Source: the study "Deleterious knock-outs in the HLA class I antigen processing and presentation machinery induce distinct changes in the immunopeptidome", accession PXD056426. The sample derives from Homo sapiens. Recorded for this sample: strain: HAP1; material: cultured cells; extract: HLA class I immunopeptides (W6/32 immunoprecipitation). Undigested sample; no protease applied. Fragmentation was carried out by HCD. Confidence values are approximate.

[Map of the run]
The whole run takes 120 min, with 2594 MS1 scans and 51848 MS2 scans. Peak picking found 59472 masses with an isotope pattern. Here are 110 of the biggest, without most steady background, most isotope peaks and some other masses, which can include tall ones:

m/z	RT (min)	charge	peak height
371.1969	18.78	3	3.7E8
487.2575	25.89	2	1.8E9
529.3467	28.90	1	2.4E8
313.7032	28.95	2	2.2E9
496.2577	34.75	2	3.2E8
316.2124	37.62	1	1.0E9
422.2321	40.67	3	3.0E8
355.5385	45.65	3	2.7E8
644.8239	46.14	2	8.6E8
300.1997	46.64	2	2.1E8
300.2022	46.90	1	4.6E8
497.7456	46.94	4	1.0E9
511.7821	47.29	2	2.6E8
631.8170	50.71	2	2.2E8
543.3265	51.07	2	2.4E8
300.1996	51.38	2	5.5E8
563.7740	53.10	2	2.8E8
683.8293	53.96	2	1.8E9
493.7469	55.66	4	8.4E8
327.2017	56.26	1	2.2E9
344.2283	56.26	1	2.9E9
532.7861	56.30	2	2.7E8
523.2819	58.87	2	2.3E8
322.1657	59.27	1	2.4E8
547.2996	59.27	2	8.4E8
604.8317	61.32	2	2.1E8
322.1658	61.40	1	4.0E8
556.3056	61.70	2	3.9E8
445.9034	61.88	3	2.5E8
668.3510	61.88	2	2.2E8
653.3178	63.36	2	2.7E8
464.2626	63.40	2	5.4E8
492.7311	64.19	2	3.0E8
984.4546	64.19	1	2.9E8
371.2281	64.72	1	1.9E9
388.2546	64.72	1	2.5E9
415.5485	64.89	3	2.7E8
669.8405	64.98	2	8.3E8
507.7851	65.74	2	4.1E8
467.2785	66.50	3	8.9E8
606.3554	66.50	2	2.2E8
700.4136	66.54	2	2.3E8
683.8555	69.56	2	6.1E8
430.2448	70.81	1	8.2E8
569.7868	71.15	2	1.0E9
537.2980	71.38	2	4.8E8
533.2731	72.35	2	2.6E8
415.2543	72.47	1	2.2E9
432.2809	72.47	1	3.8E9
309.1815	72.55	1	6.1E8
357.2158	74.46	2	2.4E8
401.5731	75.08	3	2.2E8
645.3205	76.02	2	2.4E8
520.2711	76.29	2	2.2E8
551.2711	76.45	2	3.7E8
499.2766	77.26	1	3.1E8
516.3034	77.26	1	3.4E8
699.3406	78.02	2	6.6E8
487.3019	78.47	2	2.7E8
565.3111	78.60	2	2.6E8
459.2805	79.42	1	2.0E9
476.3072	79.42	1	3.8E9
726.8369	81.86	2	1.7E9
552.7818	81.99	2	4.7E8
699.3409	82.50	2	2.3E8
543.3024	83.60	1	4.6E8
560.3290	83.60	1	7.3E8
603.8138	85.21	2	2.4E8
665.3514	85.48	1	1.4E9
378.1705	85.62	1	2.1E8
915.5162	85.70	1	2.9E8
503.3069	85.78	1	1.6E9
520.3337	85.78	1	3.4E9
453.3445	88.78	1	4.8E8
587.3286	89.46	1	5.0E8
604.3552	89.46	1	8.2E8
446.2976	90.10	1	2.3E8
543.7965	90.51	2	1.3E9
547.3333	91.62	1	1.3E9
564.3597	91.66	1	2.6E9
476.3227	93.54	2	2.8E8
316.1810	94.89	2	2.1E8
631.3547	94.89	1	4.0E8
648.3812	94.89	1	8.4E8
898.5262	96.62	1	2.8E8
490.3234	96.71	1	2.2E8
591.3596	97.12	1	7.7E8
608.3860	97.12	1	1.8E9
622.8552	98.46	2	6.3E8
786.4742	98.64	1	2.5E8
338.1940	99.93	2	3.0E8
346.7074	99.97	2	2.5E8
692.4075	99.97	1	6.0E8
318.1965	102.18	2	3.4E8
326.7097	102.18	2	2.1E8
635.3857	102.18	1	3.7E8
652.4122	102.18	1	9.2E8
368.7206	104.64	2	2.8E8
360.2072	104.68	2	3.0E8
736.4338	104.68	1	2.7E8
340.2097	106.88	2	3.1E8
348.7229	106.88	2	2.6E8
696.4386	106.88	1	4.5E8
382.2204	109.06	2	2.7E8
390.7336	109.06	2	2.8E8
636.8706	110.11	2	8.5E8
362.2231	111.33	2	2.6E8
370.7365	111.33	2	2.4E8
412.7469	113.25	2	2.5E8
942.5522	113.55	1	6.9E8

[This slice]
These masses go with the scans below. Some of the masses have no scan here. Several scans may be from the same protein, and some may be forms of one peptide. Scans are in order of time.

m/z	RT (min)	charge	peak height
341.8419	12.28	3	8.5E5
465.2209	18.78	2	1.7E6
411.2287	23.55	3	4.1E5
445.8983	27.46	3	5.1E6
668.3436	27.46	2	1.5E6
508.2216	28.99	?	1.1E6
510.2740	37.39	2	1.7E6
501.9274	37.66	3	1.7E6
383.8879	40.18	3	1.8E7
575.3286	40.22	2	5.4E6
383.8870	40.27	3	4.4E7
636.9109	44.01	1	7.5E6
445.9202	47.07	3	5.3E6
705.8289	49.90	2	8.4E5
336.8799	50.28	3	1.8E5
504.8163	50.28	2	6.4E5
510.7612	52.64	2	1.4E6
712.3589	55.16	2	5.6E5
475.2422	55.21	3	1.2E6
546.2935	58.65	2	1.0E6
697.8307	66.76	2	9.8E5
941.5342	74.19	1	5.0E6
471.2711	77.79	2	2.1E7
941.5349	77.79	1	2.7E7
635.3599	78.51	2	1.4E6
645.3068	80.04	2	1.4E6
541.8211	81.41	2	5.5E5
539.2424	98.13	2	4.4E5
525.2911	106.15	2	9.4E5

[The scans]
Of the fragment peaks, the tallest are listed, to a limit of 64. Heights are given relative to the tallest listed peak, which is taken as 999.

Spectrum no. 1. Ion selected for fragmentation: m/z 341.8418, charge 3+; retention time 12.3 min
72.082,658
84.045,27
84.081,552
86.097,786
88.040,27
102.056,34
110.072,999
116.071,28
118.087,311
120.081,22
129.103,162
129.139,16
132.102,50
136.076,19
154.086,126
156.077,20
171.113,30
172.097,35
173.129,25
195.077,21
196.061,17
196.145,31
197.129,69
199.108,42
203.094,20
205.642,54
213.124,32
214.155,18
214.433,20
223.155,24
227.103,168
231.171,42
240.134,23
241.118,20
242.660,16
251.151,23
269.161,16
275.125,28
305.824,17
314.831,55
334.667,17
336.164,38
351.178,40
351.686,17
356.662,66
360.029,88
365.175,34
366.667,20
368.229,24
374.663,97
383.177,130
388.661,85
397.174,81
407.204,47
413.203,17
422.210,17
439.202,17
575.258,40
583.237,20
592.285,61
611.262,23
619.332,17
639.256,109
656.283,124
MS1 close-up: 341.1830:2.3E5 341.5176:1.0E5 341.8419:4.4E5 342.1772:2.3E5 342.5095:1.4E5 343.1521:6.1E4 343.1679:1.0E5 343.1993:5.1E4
Possible sequences:
1. KEM[Oxidation]GGHHIV - confident, 98%
Source protein: Hypoxanthine-guanine phosphoribosyltransferase (HPRT1, P00492)
Peak identities:
| m/z | ion |
|---|---|
| 72.082 | immonium V |
| 84.045 | immonium E-H2O |
| 84.081 | immonium K-NH3 |
| 86.097 | immonium L/I |
| 102.056 | immonium E |
| 110.072 | immonium H |
| 118.087 | y(1) |
| 203.094 | b(3)²⁺ |
| 223.155 | int. HI-CO |
| 231.171 | y(2) |
| 240.134 | b(2)-H2O |
| 241.118 | b(2)-NH3 |
| 251.151 | int. HI |
| 275.125 | int. HH |
| 336.164 | precursor-NH3³⁺ |
| 368.229 | y(3) |
| 388.661 | b(7)-NH3²⁺ |
| 397.174 | b(7)²⁺ |
| 439.202 | y(8)-H2O²⁺ |
| 592.285 | b(6)-CH4SO |
| 619.332 | y(6) |
| 639.256 | b(6)-NH3 |
| 656.283 | b(6) |

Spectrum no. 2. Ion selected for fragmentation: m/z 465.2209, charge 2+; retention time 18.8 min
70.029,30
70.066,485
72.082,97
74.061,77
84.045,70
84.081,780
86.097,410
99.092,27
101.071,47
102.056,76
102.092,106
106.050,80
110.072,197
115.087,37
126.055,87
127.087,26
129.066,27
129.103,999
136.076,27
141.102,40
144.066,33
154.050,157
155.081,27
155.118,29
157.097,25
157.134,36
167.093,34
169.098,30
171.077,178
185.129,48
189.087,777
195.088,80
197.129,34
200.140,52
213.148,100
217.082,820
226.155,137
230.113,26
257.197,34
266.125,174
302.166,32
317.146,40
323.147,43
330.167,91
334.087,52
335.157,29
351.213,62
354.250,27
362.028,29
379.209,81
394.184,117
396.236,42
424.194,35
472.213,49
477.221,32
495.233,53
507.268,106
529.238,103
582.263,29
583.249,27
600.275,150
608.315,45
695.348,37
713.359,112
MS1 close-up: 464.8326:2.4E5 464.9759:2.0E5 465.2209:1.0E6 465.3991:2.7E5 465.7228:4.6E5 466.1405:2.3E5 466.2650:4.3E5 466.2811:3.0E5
Possible sequences:
1. SELAGHQTS - confident, 99%
Source protein: Large ribosomal subunit protein uL4 (RPL4, P36578)
Peak identities:
| m/z | ion |
|---|---|
| 74.061 | immonium T |
| 84.045 | immonium E-H2O |
| 86.097 | immonium L/I |
| 101.071 | immonium Q |
| 102.056 | immonium E |
| 106.050 | y(1) |
| 110.072 | immonium H |
| 189.087 | a(2) |
| 217.082 | b(2) |
| 266.125 | int. AGH |
| 317.146 | y(3)-H2O |
| 323.147 | int. GHQ |
| 330.167 | b(3) |
| 335.157 | y(3) |
| 379.209 | int. LAGH |
| 394.184 | int. AGHQ |
| 424.194 | int. GHQT |
| 472.213 | y(4) |
| 529.238 | y(5) |
| 582.263 | y(6)-H2O |
| 583.249 | y(6)-NH3 |
| 600.275 | y(6) |
| 695.348 | y(7)-H2O |
| 713.359 | y(7) |

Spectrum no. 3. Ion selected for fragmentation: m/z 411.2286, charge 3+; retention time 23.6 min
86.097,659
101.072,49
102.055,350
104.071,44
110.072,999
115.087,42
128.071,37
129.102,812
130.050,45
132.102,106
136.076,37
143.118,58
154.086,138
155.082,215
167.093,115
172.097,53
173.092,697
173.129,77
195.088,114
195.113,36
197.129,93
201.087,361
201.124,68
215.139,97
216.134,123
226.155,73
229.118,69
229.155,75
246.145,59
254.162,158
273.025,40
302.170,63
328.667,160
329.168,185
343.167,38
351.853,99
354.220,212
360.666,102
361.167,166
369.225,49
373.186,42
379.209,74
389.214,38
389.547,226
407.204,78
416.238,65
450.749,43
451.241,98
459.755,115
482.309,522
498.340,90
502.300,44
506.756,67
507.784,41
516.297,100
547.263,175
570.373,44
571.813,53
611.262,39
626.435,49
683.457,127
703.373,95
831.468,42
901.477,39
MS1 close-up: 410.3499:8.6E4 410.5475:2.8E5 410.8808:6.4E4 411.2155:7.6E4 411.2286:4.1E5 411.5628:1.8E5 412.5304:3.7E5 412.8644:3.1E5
Possible sequences:
1. AELSKSNKQNL - confident, 99%
Source protein: Mitochondrial import inner membrane translocase subunit TIM50 (TIMM50, Q3ZCQ8)
Peak identities:
| m/z | ion |
|---|---|
| 86.097 | immonium L/I |
| 101.072 | immonium Q |
| 102.055 | immonium E |
| 132.102 | y(1) |
| 173.092 | a(2) |
| 201.087 | b(2) |
| 229.118 | y(2)-NH3 |
| 246.145 | y(2) |
| 416.238 | y(7)²⁺ |
| 450.749 | y(8)-H2O²⁺ |
| 451.241 | y(8)-NH3²⁺ |
| 459.755 | y(8)²⁺ |
| 502.300 | y(4) |
| 507.784 | y(9)-NH3²⁺ |
| 516.297 | y(9)²⁺ |
| 571.813 | y(10)-H2O²⁺ |
| 703.373 | y(6) |
| 831.468 | y(7) |
| 901.477 | y(8)-NH3 |

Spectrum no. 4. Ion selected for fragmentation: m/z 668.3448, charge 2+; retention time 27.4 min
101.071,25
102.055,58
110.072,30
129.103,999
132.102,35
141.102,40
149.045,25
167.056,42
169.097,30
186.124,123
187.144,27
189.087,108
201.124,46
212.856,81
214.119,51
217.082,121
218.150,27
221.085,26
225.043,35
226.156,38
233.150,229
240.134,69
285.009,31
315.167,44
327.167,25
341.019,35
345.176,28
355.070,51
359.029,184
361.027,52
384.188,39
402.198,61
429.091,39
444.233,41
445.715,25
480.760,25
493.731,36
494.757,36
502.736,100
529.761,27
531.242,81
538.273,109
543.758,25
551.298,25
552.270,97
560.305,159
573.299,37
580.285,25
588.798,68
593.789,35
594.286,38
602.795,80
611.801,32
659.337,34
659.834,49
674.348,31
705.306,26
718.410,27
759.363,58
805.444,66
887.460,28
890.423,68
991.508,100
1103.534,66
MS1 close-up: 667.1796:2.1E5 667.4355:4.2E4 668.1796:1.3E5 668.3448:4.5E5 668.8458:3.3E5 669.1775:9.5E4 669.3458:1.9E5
Possible sequences:
1. SEKGESSGKNVTL - confident, 99%
Source protein: Large ribosomal subunit protein uL4 (RPL4, P36578)
Peak identities:
| m/z | ion |
|---|---|
| 102.055 | immonium E |
| 132.102 | y(1) |
| 189.087 | a(2) |
| 217.082 | b(2) |
| 233.150 | y(2) |
| 315.167 | int. EKG |
| 327.167 | b(3)-H2O |
| 345.176 | b(3) |
| 384.188 | b(4)-H2O |
| 402.198 | b(4) |
| 445.715 | b(9)²⁺ |
| 493.731 | b(10)-H2O²⁺ |
| 502.736 | b(10)²⁺ |
| 531.242 | b(5) |
| 543.758 | b(11)-NH3²⁺ |
| 551.298 | y(11)-H2O²⁺ |
| 552.270 | b(11)²⁺ |
| 560.305 | y(11)²⁺ |
| 593.789 | b(12)-H2O²⁺ |
| 594.286 | b(12)-NH3²⁺ |
| 602.795 | b(12)²⁺ |
| 659.337 | precursor-H2O²⁺ |
| 659.834 | precursor-NH3²⁺ |
| 705.306 | b(7) |
| 718.410 | y(7) |
| 805.444 | y(8) |
| 890.423 | b(9) |
| 991.508 | y(10) |
| 1103.534 | b(11) |

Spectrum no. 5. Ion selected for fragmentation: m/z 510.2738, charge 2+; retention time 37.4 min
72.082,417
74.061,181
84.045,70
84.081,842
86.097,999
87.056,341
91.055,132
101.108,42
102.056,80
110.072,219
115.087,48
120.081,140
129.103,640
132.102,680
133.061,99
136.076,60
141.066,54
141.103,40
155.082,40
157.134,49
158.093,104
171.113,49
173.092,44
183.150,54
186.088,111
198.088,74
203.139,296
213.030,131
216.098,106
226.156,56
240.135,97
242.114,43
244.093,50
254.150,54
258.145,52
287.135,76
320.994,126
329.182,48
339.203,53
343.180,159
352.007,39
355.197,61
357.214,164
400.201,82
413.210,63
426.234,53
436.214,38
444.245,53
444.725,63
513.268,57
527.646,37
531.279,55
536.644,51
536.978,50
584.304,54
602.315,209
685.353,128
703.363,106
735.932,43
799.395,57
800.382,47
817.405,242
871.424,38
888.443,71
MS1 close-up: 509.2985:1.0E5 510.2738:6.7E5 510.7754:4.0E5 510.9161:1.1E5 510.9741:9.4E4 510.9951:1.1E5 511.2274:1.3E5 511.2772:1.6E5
Possible sequences:
1. KEVSSATNAL - confident, 99%
Source protein: U1 small nuclear ribonucleoprotein A (SNRPA, P09012)
Peak identities:
| m/z | ion |
|---|---|
| 72.082 | immonium V |
| 74.061 | immonium T |
| 84.045 | immonium E-H2O |
| 84.081 | immonium K-NH3 |
| 86.097 | immonium L/I |
| 87.056 | immonium N |
| 101.108 | a(1) |
| 102.056 | immonium E |
| 132.102 | y(1) |
| 155.082 | int. AT-H2O |
| 158.093 | int. NA-CO |
| 173.092 | int. AT |
| 186.088 | int. NA |
| 198.088 | int. TN-H2O |
| 203.139 | y(2) |
| 216.098 | int. TN |
| 240.135 | b(2)-H2O |
| 258.145 | b(2) |
| 287.135 | int. ATN |
| 339.203 | b(3)-H2O |
| 343.180 | b(7)-H2O²⁺ |
| 357.214 | b(3) |
| 400.201 | b(8)-H2O²⁺ |
| 426.234 | b(4)-H2O |
| 436.214 | b(9)-NH3²⁺ |
| 444.245 | b(4) |
| 444.725 | b(9)²⁺ |
| 513.268 | b(5)-H2O |
| 531.279 | b(5) |
| 584.304 | b(6)-H2O |
| 602.315 | b(6) |
| 685.353 | b(7)-H2O |
| 703.363 | b(7) |
| 799.395 | b(8)-H2O |
| 800.382 | b(8)-NH3 |
| 817.405 | b(8) |
| 871.424 | b(9)-NH3 |
| 888.443 | b(9) |

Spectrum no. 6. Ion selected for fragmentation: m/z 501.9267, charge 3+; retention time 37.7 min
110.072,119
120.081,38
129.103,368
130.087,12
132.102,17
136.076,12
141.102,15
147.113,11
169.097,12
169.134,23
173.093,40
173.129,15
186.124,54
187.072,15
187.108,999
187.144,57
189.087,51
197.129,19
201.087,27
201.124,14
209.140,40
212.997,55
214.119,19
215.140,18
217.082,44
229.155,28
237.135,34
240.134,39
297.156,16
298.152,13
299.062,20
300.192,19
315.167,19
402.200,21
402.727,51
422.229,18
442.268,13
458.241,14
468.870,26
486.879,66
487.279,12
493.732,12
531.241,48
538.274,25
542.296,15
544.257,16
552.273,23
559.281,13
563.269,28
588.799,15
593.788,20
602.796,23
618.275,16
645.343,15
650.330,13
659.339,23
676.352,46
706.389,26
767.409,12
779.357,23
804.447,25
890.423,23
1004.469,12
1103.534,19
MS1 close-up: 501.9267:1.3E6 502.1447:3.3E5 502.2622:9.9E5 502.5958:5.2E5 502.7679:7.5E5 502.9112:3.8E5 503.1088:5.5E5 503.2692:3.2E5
Relative to scan 4, the neutral mass is about 168.08 Da heavier. Recurring here: that scan's b(2), b(4), b(5), b(9), b(11), b(11)²⁺ and b(12)²⁺. Shifted by that mass: scan 4's y(1) to 300.192 (y(3) here).
Possible sequences:
1. SEKGESSGKNVTLPA - confident, 99%
Source protein: Large ribosomal subunit protein uL4 (RPL4, P36578)
Peak identities:
| m/z | ion |
|---|---|
| 169.097 | y(2)-H2O |
| 173.093 | b(3)²⁺ |
| 173.129 | int. VT-CO |
| 186.124 | int. KG |
| 187.072 | int. GE |
| 187.108 | y(2) |
| 187.144 | int. TL-CO |
| 189.087 | a(2) |
| 197.129 | int. TL-H2O |
| 201.124 | int. VT |
| 214.119 | int. NV |
| 215.140 | int. TL |
| 217.082 | b(2) |
| 297.156 | int. EKG-H2O |
| 300.192 | y(3) |
| 315.167 | int. EKG |
| 402.200 | b(4) |
| 493.732 | b(10)-H2O²⁺ |
| 531.241 | b(5) |
| 552.273 | b(11)²⁺ |
| 593.788 | b(12)-H2O²⁺ |
| 602.796 | b(12)²⁺ |
| 618.275 | b(6) |
| 650.330 | b(13)-H2O²⁺ |
| 659.339 | b(13)²⁺ |
| 890.423 | b(9) |
| 1004.469 | b(10) |
| 1103.534 | b(11) |

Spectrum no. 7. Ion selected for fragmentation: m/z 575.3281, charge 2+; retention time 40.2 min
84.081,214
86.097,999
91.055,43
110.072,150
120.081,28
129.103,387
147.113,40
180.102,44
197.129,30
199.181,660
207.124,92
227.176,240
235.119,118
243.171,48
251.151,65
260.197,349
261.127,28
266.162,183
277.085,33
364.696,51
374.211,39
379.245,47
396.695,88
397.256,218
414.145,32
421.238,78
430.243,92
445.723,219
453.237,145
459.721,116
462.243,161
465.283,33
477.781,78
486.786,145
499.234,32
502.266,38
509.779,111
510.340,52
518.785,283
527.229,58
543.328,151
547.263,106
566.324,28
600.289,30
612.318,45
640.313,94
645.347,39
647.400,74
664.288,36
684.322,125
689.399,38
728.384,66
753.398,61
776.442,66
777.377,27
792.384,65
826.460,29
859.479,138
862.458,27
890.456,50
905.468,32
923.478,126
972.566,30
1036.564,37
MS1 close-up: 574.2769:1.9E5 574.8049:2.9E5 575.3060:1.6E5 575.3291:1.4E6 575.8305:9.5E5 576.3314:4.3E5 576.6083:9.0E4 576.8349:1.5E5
Possible sequences:
1. ILM[Oxidation]EHIHKL - confident, 99%
Source protein: Large ribosomal subunit protein eL19 (RPL19, P84098)
Peak identities:
| m/z | ion |
|---|---|
| 84.081 | immonium K-NH3 |
| 86.097 | immonium L/I |
| 110.072 | immonium H |
| 199.181 | a(2) |
| 227.176 | b(2) |
| 243.171 | y(2)-NH3 |
| 251.151 | int. HI |
| 260.197 | y(2) |
| 261.127 | int. LM[Oxidation] |
| 266.162 | int. HK |
| 277.085 | int. M[Oxidation]E |
| 374.211 | b(3) |
| 379.245 | y(3)-H2O |
| 397.256 | y(3) |
| 414.145 | int. M[Oxidation]EH |
| 430.243 | y(7)-CH4SO²⁺ |
| 453.237 | y(7)-H2O²⁺ |
| 462.243 | y(7)²⁺ |
| 486.786 | y(8)-CH4SO²⁺ |
| 509.779 | b(8)²⁺ |
| 510.340 | y(4) |
| 518.785 | y(8)²⁺ |
| 527.229 | int. LM[Oxidation]EH |
| 543.328 | precursor-CH4SO²⁺ |
| 566.324 | precursor-H2O²⁺ |
| 612.318 | a(5) |
| 640.313 | b(5) |
| 647.400 | y(5) |
| 689.399 | b(6)-CH4SO |
| 753.398 | b(6) |
| 776.442 | y(6) |
| 826.460 | b(7)-CH4SO |
| 859.479 | y(7)-CH4SO |
| 862.458 | a(7) |
| 890.456 | b(7) |
| 905.468 | y(7)-H2O |
| 923.478 | y(7) |
| 972.566 | y(8)-CH4SO |
| 1036.564 | y(8) |

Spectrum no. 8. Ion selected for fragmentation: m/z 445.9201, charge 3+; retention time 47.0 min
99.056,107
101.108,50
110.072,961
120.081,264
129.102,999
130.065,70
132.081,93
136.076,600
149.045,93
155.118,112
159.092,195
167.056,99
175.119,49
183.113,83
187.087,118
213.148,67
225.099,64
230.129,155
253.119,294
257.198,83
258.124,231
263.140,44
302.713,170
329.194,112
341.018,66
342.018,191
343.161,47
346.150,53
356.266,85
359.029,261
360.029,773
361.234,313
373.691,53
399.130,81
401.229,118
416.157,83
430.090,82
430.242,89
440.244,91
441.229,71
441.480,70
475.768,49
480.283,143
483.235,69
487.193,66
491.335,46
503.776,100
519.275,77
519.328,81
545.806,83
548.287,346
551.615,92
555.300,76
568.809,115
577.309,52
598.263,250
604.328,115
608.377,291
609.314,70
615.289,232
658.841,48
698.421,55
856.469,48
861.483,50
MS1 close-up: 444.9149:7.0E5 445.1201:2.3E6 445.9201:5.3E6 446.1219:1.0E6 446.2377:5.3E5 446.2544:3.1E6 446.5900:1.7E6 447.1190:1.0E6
Possible sequences:
1. KAWNDIKKVYA - confident, 99%
Source protein: Large ribosomal subunit protein uL4 (RPL4, P36578)
Peak identities:
| m/z | ion |
|---|---|
| 101.108 | a(1) |
| 136.076 | immonium Y |
| 159.092 | immonium W |
| 183.113 | b(2)-NH3 |
| 253.119 | y(2) |
| 343.161 | int. NDI |
| 356.266 | int. KKV |
| 361.234 | y(6)²⁺ |
| 416.157 | int. WND |
| 440.244 | precursor-NH3³⁺ |
| 475.768 | y(8)²⁺ |
| 480.283 | y(4) |
| 483.235 | b(4)-NH3 |
| 487.193 | int. AWND |
| 519.328 | int. KKVY |
| 568.809 | y(9)²⁺ |
| 598.263 | b(5)-NH3 |
| 604.328 | y(10)²⁺ |
| 608.377 | y(5) |
| 615.289 | b(5) |
| 856.469 | b(7) |

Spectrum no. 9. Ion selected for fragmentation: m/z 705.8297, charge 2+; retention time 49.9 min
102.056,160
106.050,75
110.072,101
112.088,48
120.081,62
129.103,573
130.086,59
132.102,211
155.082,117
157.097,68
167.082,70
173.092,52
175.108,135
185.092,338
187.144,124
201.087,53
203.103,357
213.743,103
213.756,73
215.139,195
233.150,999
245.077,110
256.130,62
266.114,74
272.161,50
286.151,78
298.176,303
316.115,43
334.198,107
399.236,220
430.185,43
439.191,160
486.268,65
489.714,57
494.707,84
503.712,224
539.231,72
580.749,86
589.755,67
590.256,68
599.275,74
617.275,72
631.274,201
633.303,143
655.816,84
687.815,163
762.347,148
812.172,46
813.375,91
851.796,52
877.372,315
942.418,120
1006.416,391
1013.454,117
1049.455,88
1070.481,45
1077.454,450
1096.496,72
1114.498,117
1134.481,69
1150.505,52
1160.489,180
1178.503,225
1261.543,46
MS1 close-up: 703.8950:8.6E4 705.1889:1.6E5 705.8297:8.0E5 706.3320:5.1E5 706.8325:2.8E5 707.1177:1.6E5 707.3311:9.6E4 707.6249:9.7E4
Possible sequences:
1. REISM[Oxidation]EDEATTL - confident, 99%
Source protein: Ras GTPase-activating protein 1 (RASA1, P20936)
Peak identities:
| m/z | ion |
|---|---|
| 102.056 | immonium E |
| 112.088 | immonium R-NH3 |
| 132.102 | y(1) |
| 155.082 | int. AT-H2O |
| 173.092 | int. AT |
| 175.108 | int. TT-CO |
| 185.092 | int. TT-H2O |
| 201.087 | int. EA |
| 203.103 | int. TT |
| 215.139 | y(2)-H2O |
| 233.150 | y(2) |
| 245.077 | int. ED |
| 286.151 | b(2) |
| 316.115 | int. DEA |
| 334.198 | y(3) |
| 399.236 | b(3) |
| 430.185 | b(7)-H2O²⁺ |
| 439.191 | b(7)²⁺ |
| 486.268 | b(4) |
| 494.707 | b(8)-H2O²⁺ |
| 503.712 | b(8)²⁺ |
| 539.231 | b(9)²⁺ |
| 580.749 | b(10)-H2O²⁺ |
| 589.755 | b(10)²⁺ |
| 590.256 | b(10)²⁺ iso1 |
| 631.274 | b(11)-H2O²⁺ |
| 633.303 | b(5) |
| 762.347 | b(6) |
| 813.375 | b(7)-CH4SO |
| 877.372 | b(7) |
| 942.418 | b(8)-CH4SO |
| 1006.416 | b(8) |
| 1013.454 | b(9)-CH4SO |
| 1049.455 | a(9) |
| 1077.454 | b(9) |
| 1114.498 | b(10)-CH4SO |
| 1150.505 | a(10) |
| 1160.489 | b(10)-H2O |
| 1178.503 | b(10) |
| 1261.543 | b(11)-H2O |

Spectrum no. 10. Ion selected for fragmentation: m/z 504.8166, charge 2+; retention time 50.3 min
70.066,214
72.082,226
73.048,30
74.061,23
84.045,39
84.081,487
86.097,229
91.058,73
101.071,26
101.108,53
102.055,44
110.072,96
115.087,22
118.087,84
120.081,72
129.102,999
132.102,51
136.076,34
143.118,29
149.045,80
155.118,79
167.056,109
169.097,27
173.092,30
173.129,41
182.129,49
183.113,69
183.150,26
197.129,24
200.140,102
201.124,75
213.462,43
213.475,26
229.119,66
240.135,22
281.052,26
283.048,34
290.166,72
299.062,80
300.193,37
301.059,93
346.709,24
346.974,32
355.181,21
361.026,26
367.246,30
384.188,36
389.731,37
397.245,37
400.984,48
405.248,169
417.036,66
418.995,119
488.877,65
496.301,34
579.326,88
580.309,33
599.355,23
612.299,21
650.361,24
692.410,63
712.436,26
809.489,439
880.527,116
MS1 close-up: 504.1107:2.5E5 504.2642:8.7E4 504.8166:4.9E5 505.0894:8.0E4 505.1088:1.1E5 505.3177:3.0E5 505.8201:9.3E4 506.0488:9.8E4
Possible sequences:
1. KAPIRPDIV - confident, 99%
Source protein: Large ribosomal subunit protein uL4 (RPL4, P36578)
Peak identities:
| m/z | ion |
|---|---|
| 70.066 | immonium P |
| 72.082 | immonium V |
| 84.081 | immonium K-NH3 |
| 86.097 | immonium L/I |
| 101.108 | a(1) |
| 118.087 | y(1) |
| 182.129 | b(2)-H2O |
| 183.113 | b(2)-NH3 |
| 197.129 | b(4)-NH3²⁺ |
| 200.140 | b(2) |
| 367.246 | int. PIR |
| 389.731 | b(7)²⁺ |
| 405.248 | y(7)²⁺ |
| 496.301 | precursor-NH3²⁺ |
| 579.326 | int. PIRPD |
| 599.355 | y(5) |
| 692.410 | int. PIRPDI |
| 712.436 | y(6) |
| 809.489 | y(7) |
| 880.527 | y(8) |

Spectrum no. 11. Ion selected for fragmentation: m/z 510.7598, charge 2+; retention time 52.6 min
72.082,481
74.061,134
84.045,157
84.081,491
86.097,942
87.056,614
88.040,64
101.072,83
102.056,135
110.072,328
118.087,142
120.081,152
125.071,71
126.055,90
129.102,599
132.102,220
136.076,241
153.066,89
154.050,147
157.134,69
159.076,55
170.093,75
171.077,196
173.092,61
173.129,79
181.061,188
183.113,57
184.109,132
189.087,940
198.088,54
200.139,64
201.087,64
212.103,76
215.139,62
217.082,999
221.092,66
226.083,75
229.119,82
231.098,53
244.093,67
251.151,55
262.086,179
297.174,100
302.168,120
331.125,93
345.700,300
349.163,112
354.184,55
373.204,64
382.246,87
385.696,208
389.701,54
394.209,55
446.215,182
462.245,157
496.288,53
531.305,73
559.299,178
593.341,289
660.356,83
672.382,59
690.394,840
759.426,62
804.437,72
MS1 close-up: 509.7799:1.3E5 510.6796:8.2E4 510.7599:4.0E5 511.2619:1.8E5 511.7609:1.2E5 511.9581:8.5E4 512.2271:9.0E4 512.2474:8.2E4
Possible sequences:
1. SENPPNHIL - confident, 99%
Source protein: U1 small nuclear ribonucleoprotein A (SNRPA, P09012)
Peak identities:
| m/z | ion |
|---|---|
| 84.045 | immonium E-H2O |
| 86.097 | immonium L/I |
| 87.056 | immonium N |
| 102.056 | immonium E |
| 110.072 | immonium H |
| 132.102 | y(1) |
| 184.109 | int. NP-CO |
| 189.087 | a(2) |
| 212.103 | int. NP |
| 217.082 | b(2) |
| 226.083 | int. EN-H2O |
| 244.093 | int. EN |
| 251.151 | int. HI |
| 297.174 | y(5)²⁺ |
| 331.125 | b(3) |
| 345.700 | y(6)²⁺ |
| 349.163 | int. PNH |
| 382.246 | y(3) |
| 394.209 | y(7)-NH3²⁺ |
| 446.215 | int. PPNH |
| 462.245 | int. PNHI |
| 496.288 | y(4) |
| 559.299 | int. PPNHI |
| 593.341 | y(5) |
| 690.394 | y(6) |
| 804.437 | y(7) |

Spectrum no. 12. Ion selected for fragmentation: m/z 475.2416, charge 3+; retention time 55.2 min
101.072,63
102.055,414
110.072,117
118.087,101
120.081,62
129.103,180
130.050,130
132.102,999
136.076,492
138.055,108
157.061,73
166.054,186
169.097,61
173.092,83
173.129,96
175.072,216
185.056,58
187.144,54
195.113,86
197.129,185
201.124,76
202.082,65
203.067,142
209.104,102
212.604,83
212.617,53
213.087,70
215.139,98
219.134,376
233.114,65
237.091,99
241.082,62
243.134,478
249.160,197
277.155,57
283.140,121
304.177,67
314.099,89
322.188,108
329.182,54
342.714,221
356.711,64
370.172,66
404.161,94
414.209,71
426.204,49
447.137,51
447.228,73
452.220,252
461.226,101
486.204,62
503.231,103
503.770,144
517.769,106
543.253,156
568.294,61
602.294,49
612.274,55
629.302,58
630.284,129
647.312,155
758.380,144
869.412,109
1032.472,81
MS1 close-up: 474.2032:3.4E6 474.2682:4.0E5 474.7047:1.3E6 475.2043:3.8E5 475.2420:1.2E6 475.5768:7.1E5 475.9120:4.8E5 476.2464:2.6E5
Possible sequences:
1. REQESKYIEEL - confident, 99%
Source protein: Nuclear receptor coactivator 3 (NCOA3, Q9Y6Q9)
Peak identities:
| m/z | ion |
|---|---|
| 101.072 | immonium Q |
| 102.055 | immonium E |
| 132.102 | y(1) |
| 136.076 | immonium Y |
| 243.134 | y(2)-H2O |
| 414.209 | b(3) |
| 452.220 | b(7)-H2O²⁺ |
| 461.226 | b(7)²⁺ |
| 517.769 | b(8)²⁺ |
| 543.253 | b(4) |
| 602.294 | a(5) |
| 612.274 | b(5)-H2O |
| 630.284 | b(5) |
| 758.380 | b(6) |

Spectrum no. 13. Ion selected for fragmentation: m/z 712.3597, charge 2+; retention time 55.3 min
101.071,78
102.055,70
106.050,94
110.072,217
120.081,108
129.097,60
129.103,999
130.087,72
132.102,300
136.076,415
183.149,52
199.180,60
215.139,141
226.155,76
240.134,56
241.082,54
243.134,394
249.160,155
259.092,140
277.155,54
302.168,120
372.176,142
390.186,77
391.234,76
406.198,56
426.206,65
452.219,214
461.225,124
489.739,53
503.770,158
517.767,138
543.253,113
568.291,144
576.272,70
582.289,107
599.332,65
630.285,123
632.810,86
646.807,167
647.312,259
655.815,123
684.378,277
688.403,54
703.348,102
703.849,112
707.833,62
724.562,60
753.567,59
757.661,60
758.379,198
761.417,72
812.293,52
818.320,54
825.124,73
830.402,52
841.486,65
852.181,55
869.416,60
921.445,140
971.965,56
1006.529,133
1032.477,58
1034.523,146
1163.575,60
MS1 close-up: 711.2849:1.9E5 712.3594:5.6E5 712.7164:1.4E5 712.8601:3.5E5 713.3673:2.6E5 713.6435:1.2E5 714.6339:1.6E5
Same neutral mass as scan 12, at another charge and at about the same time. The peaks in common include scan 12's b(4), b(5), b(6), b(7)²⁺, b(8)²⁺ and y(1).
Possible sequences:
1. REQESKYIEEL - confident, 99%
Source protein: Nuclear receptor coactivator 3 (NCOA3, Q9Y6Q9)
Peak identities:
| m/z | ion |
|---|---|
| 101.071 | immonium Q |
| 102.055 | immonium E |
| 132.102 | y(1) |
| 136.076 | immonium Y |
| 243.134 | y(2)-H2O |
| 372.176 | y(3)-H2O |
| 390.186 | y(3) |
| 406.198 | int. YIE |
| 452.219 | b(7)-H2O²⁺ |
| 461.225 | b(7)²⁺ |
| 517.767 | b(8)²⁺ |
| 543.253 | b(4) |
| 582.289 | b(9)²⁺ |
| 630.285 | b(5) |
| 646.807 | b(10)²⁺ |
| 647.312 | b(10)²⁺ iso1 |
| 703.348 | precursor-H2O²⁺ |
| 703.849 | precursor-NH3²⁺ |
| 758.379 | b(6) |
| 921.445 | b(7) |
| 1006.529 | a(8) |
| 1034.523 | b(8) |
| 1163.575 | b(9) |

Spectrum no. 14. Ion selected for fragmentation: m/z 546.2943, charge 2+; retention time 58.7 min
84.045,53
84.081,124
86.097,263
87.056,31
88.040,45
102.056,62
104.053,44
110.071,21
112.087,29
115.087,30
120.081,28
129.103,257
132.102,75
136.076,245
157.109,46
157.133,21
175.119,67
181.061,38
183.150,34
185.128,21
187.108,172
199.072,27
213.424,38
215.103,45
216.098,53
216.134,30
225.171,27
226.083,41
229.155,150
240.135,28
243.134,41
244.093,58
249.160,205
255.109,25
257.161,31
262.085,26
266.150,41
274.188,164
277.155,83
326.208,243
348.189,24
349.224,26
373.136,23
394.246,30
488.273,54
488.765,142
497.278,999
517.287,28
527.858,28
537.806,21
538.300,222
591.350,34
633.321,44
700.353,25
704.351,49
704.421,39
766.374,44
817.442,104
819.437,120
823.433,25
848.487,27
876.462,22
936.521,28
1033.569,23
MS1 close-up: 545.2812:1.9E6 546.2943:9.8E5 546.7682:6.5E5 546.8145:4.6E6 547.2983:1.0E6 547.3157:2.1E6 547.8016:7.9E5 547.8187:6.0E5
Possible sequences:
1. NEEKPPAPPL - confident, 99%
Source protein: Serine/threonine-protein kinase PAK 3 (PAK3, O75914)
Peak identities:
| m/z | ion |
|---|---|
| 84.045 | immonium E-H2O |
| 84.081 | immonium K-NH3 |
| 86.097 | immonium L/I |
| 87.056 | a(1) |
| 102.056 | immonium E |
| 132.102 | y(1) |
| 216.098 | a(2) |
| 226.083 | b(2)-H2O |
| 229.155 | y(2) |
| 244.093 | b(2) |
| 326.208 | y(3) |
| 373.136 | b(3) |
| 591.350 | y(6) |
| 766.374 | b(7) |
| 848.487 | y(8) |

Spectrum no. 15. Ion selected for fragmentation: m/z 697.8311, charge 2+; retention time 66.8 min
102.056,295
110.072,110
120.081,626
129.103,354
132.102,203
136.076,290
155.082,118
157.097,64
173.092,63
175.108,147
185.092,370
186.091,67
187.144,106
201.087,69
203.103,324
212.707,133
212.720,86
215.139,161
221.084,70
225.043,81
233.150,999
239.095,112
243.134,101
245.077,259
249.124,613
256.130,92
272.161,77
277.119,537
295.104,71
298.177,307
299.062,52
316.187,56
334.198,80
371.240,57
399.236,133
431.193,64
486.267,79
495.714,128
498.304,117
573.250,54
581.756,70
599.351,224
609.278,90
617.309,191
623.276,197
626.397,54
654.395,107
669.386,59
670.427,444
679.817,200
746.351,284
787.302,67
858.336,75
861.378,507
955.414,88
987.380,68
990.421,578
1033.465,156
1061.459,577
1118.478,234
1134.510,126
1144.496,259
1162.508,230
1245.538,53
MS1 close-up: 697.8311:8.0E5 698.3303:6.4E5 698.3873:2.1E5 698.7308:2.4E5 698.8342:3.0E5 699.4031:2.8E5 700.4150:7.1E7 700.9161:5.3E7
Relative to scan 9, the neutral mass is about 16.00 Da lighter. Shared peaks include scan 9's b(3), b(4), y(1), y(2) and y(3). Shifted by that mass, divided by the ion's charge: that scan's b(5) to 617.309, b(6) to 746.351, b(7) to 861.378, b(7)²⁺ to 431.193, b(8) to 990.421.
Possible sequences:
1. REISMEDEATTL - confident, 99%
Source protein: Ras GTPase-activating protein 1 (RASA1, P20936)
Peak identities:
| m/z | ion |
|---|---|
| 102.056 | immonium E |
| 132.102 | y(1) |
| 215.139 | y(2)-H2O |
| 233.150 | y(2) |
| 316.187 | y(3)-H2O |
| 334.198 | y(3) |
| 371.240 | a(3) |
| 399.236 | b(3) |
| 431.193 | b(7)²⁺ |
| 486.267 | b(4) |
| 495.714 | b(8)²⁺ |
| 581.756 | b(10)²⁺ |
| 617.309 | b(5) |
| 623.276 | b(11)-H2O²⁺ |
| 746.351 | b(6) |
| 861.378 | b(7) |
| 990.421 | b(8) |
| 1033.465 | a(9) |
| 1061.459 | b(9) |
| 1134.510 | a(10) |
| 1144.496 | b(10)-H2O |
| 1162.508 | b(10) |
| 1245.538 | b(11)-H2O |

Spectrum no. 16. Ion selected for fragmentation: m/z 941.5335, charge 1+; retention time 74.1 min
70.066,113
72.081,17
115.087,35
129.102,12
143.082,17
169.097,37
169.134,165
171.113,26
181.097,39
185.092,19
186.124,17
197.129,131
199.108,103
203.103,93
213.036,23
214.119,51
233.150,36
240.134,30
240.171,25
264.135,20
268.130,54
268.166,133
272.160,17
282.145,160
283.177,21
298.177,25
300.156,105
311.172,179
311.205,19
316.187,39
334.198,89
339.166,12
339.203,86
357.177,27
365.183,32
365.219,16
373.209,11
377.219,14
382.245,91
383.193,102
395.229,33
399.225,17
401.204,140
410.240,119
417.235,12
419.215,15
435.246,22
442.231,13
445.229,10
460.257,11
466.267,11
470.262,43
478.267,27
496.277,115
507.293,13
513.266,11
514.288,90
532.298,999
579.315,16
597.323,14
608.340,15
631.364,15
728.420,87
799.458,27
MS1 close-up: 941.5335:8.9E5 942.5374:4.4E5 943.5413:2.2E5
Possible sequences:
1. AAAPVPTTTL - confident, 99%
Source protein: Protein SON (SON, P18583)
Peak identities:
| m/z | ion |
|---|---|
| 70.066 | immonium P |
| 72.081 | immonium V |
| 115.087 | a(2) |
| 143.082 | b(2) |
| 169.097 | int. AP |
| 169.134 | int. PV-CO |
| 171.113 | int. PT-CO |
| 181.097 | int. PT-H2O |
| 185.092 | int. TT-H2O |
| 186.124 | a(3) |
| 197.129 | int. PV |
| 199.108 | int. PT |
| 203.103 | int. TT |
| 214.119 | b(3) |
| 233.150 | y(2) |
| 240.134 | int. AAP |
| 268.166 | int. APV |
| 282.145 | int. PTT-H2O |
| 283.177 | a(4) |
| 298.177 | int. VPT |
| 300.156 | int. PTT |
| 311.172 | b(4) |
| 316.187 | y(3)-H2O |
| 334.198 | y(3) |
| 339.203 | int. AAPV |
| 365.219 | int. APVP |
| 382.245 | a(5) |
| 395.229 | int. PVPT |
| 399.225 | int. VPTT |
| 401.204 | int. PTTT |
| 410.240 | b(5) |
| 417.235 | y(4)-H2O |
| 435.246 | y(4) |
| 496.277 | int. PVPTT |
| 507.293 | b(6) |
| 514.288 | y(5)-H2O |
| 532.298 | y(5) |
| 597.323 | int. PVPTTT |
| 608.340 | b(7) |
| 631.364 | y(6) |
| 728.420 | y(7) |
| 799.458 | y(8) |

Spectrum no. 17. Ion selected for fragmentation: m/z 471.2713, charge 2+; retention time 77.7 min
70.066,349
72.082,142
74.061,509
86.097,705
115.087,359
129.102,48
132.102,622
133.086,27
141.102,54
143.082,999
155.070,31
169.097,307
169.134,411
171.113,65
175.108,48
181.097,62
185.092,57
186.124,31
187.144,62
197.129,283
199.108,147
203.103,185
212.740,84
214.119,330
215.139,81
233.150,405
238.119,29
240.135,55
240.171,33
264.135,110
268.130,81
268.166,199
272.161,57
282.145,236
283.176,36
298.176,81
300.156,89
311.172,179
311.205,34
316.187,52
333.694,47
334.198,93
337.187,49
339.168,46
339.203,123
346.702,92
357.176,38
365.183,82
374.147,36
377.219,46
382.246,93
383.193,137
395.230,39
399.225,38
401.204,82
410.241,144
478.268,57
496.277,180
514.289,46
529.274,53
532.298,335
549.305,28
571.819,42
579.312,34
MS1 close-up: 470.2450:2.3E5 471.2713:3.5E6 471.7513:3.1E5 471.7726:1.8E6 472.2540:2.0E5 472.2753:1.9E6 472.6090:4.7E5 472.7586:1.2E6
Same neutral mass as scan 16, at another charge, but 4 min later. The peaks in common include scan 16's b(2), b(3), b(4), b(5), y(2), y(3) and y(5).
Possible sequences:
1. AAAPVPTTTL - confident, 99%
Source protein: Protein SON (SON, P18583)
Peak identities:
| m/z | ion |
|---|---|
| 70.066 | immonium P |
| 72.082 | immonium V |
| 74.061 | immonium T |
| 86.097 | immonium L/I |
| 115.087 | a(2) |
| 132.102 | y(1) |
| 141.102 | int. AP-CO |
| 143.082 | b(2) |
| 169.097 | int. AP |
| 169.134 | int. PV-CO |
| 171.113 | int. PT-CO |
| 175.108 | int. TT-CO |
| 181.097 | int. PT-H2O |
| 185.092 | int. TT-H2O |
| 186.124 | a(3) |
| 197.129 | int. PV |
| 199.108 | int. PT |
| 203.103 | int. TT |
| 214.119 | b(3) |
| 215.139 | y(2)-H2O |
| 233.150 | y(2) |
| 240.135 | int. AAP |
| 268.166 | int. APV |
| 282.145 | int. PTT-H2O |
| 283.176 | a(4) |
| 298.176 | int. VPT |
| 300.156 | int. PTT |
| 311.172 | b(4) |
| 316.187 | y(3)-H2O |
| 334.198 | y(3) |
| 339.203 | int. AAPV |
| 382.246 | a(5) |
| 395.230 | int. PVPT |
| 399.225 | int. VPTT |
| 401.204 | int. PTTT |
| 410.241 | b(5) |
| 496.277 | int. PVPTT |
| 514.289 | y(5)-H2O |
| 532.298 | y(5) |

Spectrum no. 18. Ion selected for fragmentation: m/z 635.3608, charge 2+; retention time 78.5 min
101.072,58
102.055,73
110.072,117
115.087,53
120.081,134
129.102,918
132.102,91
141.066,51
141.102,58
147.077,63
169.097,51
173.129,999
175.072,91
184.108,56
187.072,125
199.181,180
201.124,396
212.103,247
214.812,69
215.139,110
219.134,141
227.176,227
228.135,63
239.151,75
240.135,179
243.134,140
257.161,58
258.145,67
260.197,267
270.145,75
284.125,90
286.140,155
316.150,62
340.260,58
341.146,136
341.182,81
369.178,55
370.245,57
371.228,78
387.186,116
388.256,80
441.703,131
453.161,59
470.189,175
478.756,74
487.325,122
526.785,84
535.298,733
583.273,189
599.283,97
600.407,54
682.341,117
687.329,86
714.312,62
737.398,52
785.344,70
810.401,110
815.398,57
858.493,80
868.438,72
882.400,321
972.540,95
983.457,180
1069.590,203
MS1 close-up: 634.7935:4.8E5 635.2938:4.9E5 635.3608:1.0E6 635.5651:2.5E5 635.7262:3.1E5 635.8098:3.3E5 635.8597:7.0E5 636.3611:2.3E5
Possible sequences:
1. SLPNEEIVQKI - confident, 99%
Source protein: Protein SON (SON, P18583)
Peak identities:
| m/z | ion |
|---|---|
| 101.072 | immonium Q |
| 102.055 | immonium E |
| 132.102 | y(1) |
| 173.129 | a(2) |
| 201.124 | b(2) |
| 260.197 | y(2) |
| 341.146 | int. PNE |
| 370.245 | y(3)-H2O |
| 371.228 | y(3)-NH3 |
| 388.256 | y(3) |
| 470.189 | int. PNEE |
| 487.325 | y(4) |
| 526.785 | y(9)-NH3²⁺ |
| 535.298 | y(9)²⁺ |
| 583.273 | int. PNEEI |
| 600.407 | y(5) |
| 682.341 | int. PNEEIV |
| 858.493 | y(7) |
| 972.540 | y(8) |
| 1069.590 | y(9) |

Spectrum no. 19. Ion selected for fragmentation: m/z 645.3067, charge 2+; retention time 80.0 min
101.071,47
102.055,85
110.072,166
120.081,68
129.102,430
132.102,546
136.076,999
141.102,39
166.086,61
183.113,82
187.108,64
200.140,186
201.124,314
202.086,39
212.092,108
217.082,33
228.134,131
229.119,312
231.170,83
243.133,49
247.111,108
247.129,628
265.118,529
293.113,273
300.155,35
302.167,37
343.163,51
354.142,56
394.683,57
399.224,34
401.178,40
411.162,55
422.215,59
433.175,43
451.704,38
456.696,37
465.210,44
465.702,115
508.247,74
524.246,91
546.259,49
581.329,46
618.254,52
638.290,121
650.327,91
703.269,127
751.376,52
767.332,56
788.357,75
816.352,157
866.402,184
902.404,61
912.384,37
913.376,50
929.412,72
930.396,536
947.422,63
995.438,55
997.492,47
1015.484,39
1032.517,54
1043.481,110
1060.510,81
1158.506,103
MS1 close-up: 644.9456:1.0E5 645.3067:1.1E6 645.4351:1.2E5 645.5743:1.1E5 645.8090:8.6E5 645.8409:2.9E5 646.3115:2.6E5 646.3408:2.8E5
Possible sequences:
1. YESEHGINIDL - confident, 99%
Source protein: Protein SON (SON, P18583)
Peak identities:
| m/z | ion |
|---|---|
| 102.055 | immonium E |
| 110.072 | immonium H |
| 132.102 | y(1) |
| 136.076 | immonium Y |
| 200.140 | int. IN-CO |
| 217.082 | int. ES |
| 228.134 | int. IN |
| 229.119 | y(2)-H2O |
| 247.129 | y(2) |
| 265.118 | a(2) |
| 293.113 | b(2) |
| 343.163 | int. NID |
| 354.142 | int. SEH |
| 411.162 | int. SEHG |
| 422.215 | int. HGIN |
| 456.696 | b(8)-H2O²⁺ |
| 465.702 | b(8)²⁺ |
| 703.269 | b(6) |
| 788.357 | a(7) |
| 816.352 | b(7) |
| 902.404 | a(8) |
| 912.384 | b(8)-H2O |
| 913.376 | b(8)-NH3 |
| 930.396 | b(8) |
| 997.492 | y(9) |
| 1015.484 | a(9) |
| 1043.481 | b(9) |
| 1158.506 | b(10) |

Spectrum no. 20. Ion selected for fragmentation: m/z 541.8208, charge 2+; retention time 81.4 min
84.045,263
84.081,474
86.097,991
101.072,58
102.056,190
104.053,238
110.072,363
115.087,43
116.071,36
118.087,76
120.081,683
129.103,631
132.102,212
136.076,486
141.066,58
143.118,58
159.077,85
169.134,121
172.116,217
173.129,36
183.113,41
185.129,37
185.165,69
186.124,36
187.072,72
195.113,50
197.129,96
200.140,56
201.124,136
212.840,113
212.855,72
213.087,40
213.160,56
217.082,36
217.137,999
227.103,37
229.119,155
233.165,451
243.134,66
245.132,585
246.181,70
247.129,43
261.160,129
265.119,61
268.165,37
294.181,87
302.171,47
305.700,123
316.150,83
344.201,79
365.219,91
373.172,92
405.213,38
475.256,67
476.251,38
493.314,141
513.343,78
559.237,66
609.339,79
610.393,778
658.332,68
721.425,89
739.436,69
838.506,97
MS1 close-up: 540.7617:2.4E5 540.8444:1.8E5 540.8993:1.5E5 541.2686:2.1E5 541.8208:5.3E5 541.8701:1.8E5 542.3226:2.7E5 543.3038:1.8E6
Possible sequences:
1. MLVEPPVAKV - confident, 99%
Source protein: Protein SON (SON, P18583)
Peak identities:
| m/z | ion |
|---|---|
| 84.045 | immonium E-H2O |
| 84.081 | immonium K-NH3 |
| 86.097 | immonium L/I |
| 102.056 | immonium E |
| 104.053 | immonium M |
| 118.087 | y(1) |
| 217.137 | a(2) |
| 245.132 | b(2) |
| 246.181 | y(2) |
| 268.165 | int. PVA |
| 294.181 | int. PPV |
| 305.700 | y(6)²⁺ |
| 344.201 | b(3) |
| 365.219 | int. PPVA |
| 493.314 | int. PPVAK |
| 513.343 | y(5) |
| 610.393 | y(6) |
| 721.425 | y(7)-H2O |
| 739.436 | y(7) |
| 838.506 | y(8) |

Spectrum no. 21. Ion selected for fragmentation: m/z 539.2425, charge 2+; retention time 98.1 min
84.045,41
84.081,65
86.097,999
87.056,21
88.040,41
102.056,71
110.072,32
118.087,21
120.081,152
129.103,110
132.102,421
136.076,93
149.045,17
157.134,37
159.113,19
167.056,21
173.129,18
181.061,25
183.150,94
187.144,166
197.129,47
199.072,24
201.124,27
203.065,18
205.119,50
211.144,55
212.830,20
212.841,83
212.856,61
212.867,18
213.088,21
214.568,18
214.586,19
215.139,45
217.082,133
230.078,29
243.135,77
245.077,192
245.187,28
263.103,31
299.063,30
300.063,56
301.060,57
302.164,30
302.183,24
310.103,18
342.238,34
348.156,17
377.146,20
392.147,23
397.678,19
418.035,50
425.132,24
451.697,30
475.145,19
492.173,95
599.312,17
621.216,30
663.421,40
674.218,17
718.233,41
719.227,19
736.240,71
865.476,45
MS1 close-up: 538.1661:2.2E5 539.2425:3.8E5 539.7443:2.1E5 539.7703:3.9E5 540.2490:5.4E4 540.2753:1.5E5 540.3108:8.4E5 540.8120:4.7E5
Possible sequences:
1. DEFDNDPIL - confident, 99%
Source protein: Mitochondrial import inner membrane translocase subunit TIM50 (TIMM50, Q3ZCQ8)
Peak identities:
| m/z | ion |
|---|---|
| 84.045 | immonium E-H2O |
| 86.097 | immonium L/I |
| 87.056 | immonium N |
| 88.040 | a(1) |
| 102.056 | immonium E |
| 120.081 | immonium F |
| 132.102 | y(1) |
| 183.150 | int. PI-CO |
| 211.144 | int. PI |
| 213.088 | int. DP |
| 217.082 | a(2) |
| 230.078 | int. DN |
| 245.077 | b(2) |
| 245.187 | y(2) |
| 263.103 | int. FD |
| 342.238 | y(3) |
| 377.146 | int. FDN |
| 392.147 | b(3) |
| 492.173 | int. FDND |
| 621.216 | b(5) |
| 718.233 | b(6)-H2O |
| 736.240 | b(6) |

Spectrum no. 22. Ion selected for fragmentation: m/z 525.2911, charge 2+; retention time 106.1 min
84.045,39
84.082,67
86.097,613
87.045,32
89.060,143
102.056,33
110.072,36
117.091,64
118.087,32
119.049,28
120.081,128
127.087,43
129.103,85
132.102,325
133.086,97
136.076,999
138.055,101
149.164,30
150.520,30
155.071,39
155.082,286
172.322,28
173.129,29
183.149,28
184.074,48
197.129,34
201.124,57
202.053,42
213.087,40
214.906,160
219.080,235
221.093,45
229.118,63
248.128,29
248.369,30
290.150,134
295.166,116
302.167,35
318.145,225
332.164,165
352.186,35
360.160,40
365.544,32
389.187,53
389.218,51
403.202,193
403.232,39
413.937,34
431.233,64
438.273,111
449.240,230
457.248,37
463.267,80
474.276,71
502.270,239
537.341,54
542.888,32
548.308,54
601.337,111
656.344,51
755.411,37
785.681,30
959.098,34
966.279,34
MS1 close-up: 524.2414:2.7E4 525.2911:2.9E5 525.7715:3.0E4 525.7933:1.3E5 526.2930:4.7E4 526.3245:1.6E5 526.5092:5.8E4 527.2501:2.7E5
Possible sequences:
1. AM[Oxidation]IAVVPGYI - confident, 99%
Source protein: Dolichyl-diphosphooligosaccharide--protein glycosyltransferase subunit STT3A (STT3A, P46977)
Peak identities:
| m/z | ion |
|---|---|
| 86.097 | immonium L/I |
| 132.102 | y(1) |
| 136.076 | immonium Y |
| 155.082 | b(2)-CH4SO |
| 197.129 | int. VP |
| 219.080 | b(2) |
| 221.093 | int. GY |
| 295.166 | y(2) |
| 318.145 | int. PGY |
| 332.164 | b(3) |
| 352.186 | y(3) |
| 403.202 | b(4) |
| 431.233 | int. M[Oxidation]IAV |
| 438.273 | b(5)-CH4SO |
| 449.240 | y(4) |
| 474.276 | a(5) |
| 502.270 | b(5) |
| 537.341 | b(6)-CH4SO |
| 548.308 | y(5) |
| 601.337 | b(6) |
| 755.411 | b(8) |

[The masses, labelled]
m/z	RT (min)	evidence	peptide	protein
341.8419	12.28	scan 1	KEM[Oxidation]GGHHIV	HPRT1
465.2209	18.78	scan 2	SELAGHQTS	RPL4
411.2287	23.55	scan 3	AELSKSNKQNL	TIMM50
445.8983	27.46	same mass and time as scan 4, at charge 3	SEKGESSGKNVTL	RPL4
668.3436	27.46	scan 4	SEKGESSGKNVTL	RPL4
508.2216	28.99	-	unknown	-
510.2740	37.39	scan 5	KEVSSATNAL	SNRPA
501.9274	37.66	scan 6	SEKGESSGKNVTLPA	RPL4
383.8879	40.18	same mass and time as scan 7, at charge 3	ILM[Oxidation]EHIHKL	RPL19
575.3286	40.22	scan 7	ILM[Oxidation]EHIHKL	RPL19
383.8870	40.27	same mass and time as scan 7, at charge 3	ILM[Oxidation]EHIHKL	RPL19
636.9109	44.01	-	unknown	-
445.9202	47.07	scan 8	KAWNDIKKVYA	RPL4
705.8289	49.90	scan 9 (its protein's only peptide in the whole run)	REISM[Oxidation]EDEATTL	RASA1 (rests on one peptide)
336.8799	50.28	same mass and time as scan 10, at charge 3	KAPIRPDIV	RPL4
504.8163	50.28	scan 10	KAPIRPDIV	RPL4
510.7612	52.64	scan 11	SENPPNHIL	SNRPA
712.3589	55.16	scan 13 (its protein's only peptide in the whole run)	REQESKYIEEL	NCOA3 (rests on one peptide)
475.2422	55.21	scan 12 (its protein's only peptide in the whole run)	REQESKYIEEL	NCOA3 (rests on one peptide)
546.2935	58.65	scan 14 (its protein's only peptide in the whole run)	NEEKPPAPPL	PAK3 (rests on one peptide)
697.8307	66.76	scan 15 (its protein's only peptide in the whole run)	REISMEDEATTL	RASA1 (rests on one peptide)
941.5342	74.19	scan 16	AAAPVPTTTL	SON
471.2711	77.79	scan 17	AAAPVPTTTL	SON
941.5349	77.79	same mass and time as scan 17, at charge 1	AAAPVPTTTL	SON
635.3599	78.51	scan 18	SLPNEEIVQKI	SON
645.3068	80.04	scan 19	YESEHGINIDL	SON
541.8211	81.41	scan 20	MLVEPPVAKV	SON
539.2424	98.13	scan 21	DEFDNDPIL	TIMM50
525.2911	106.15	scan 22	AM[Oxidation]IAVVPGYI	STT3A

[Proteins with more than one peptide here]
- Scans 2, 4, 6, 8 and 10: 5 peptides of Large ribosomal subunit protein uL4 (RPL4, P36578). These scans cover residues 12-26, 29-37, 55-63 and 175-185 of its 427 residues.
- Scans 3 and 21: 2 peptides of Mitochondrial import inner membrane translocase subunit TIM50 (TIMM50, Q3ZCQ8). These scans cover residues 100-108 and 327-337 of its 353 residues.
- Scans 5 and 11: 2 peptides of U1 small nuclear ribonucleoprotein A (SNRPA, P09012). These scans cover residues 60-69 and 202-210 of its 282 residues.
- Scans 16, 17, 18, 19 and 20: 4 peptides of Protein SON (SON, P18583). These scans cover residues 55-65, 246-255, 290-299 and 1524-1534 of its 2426 residues.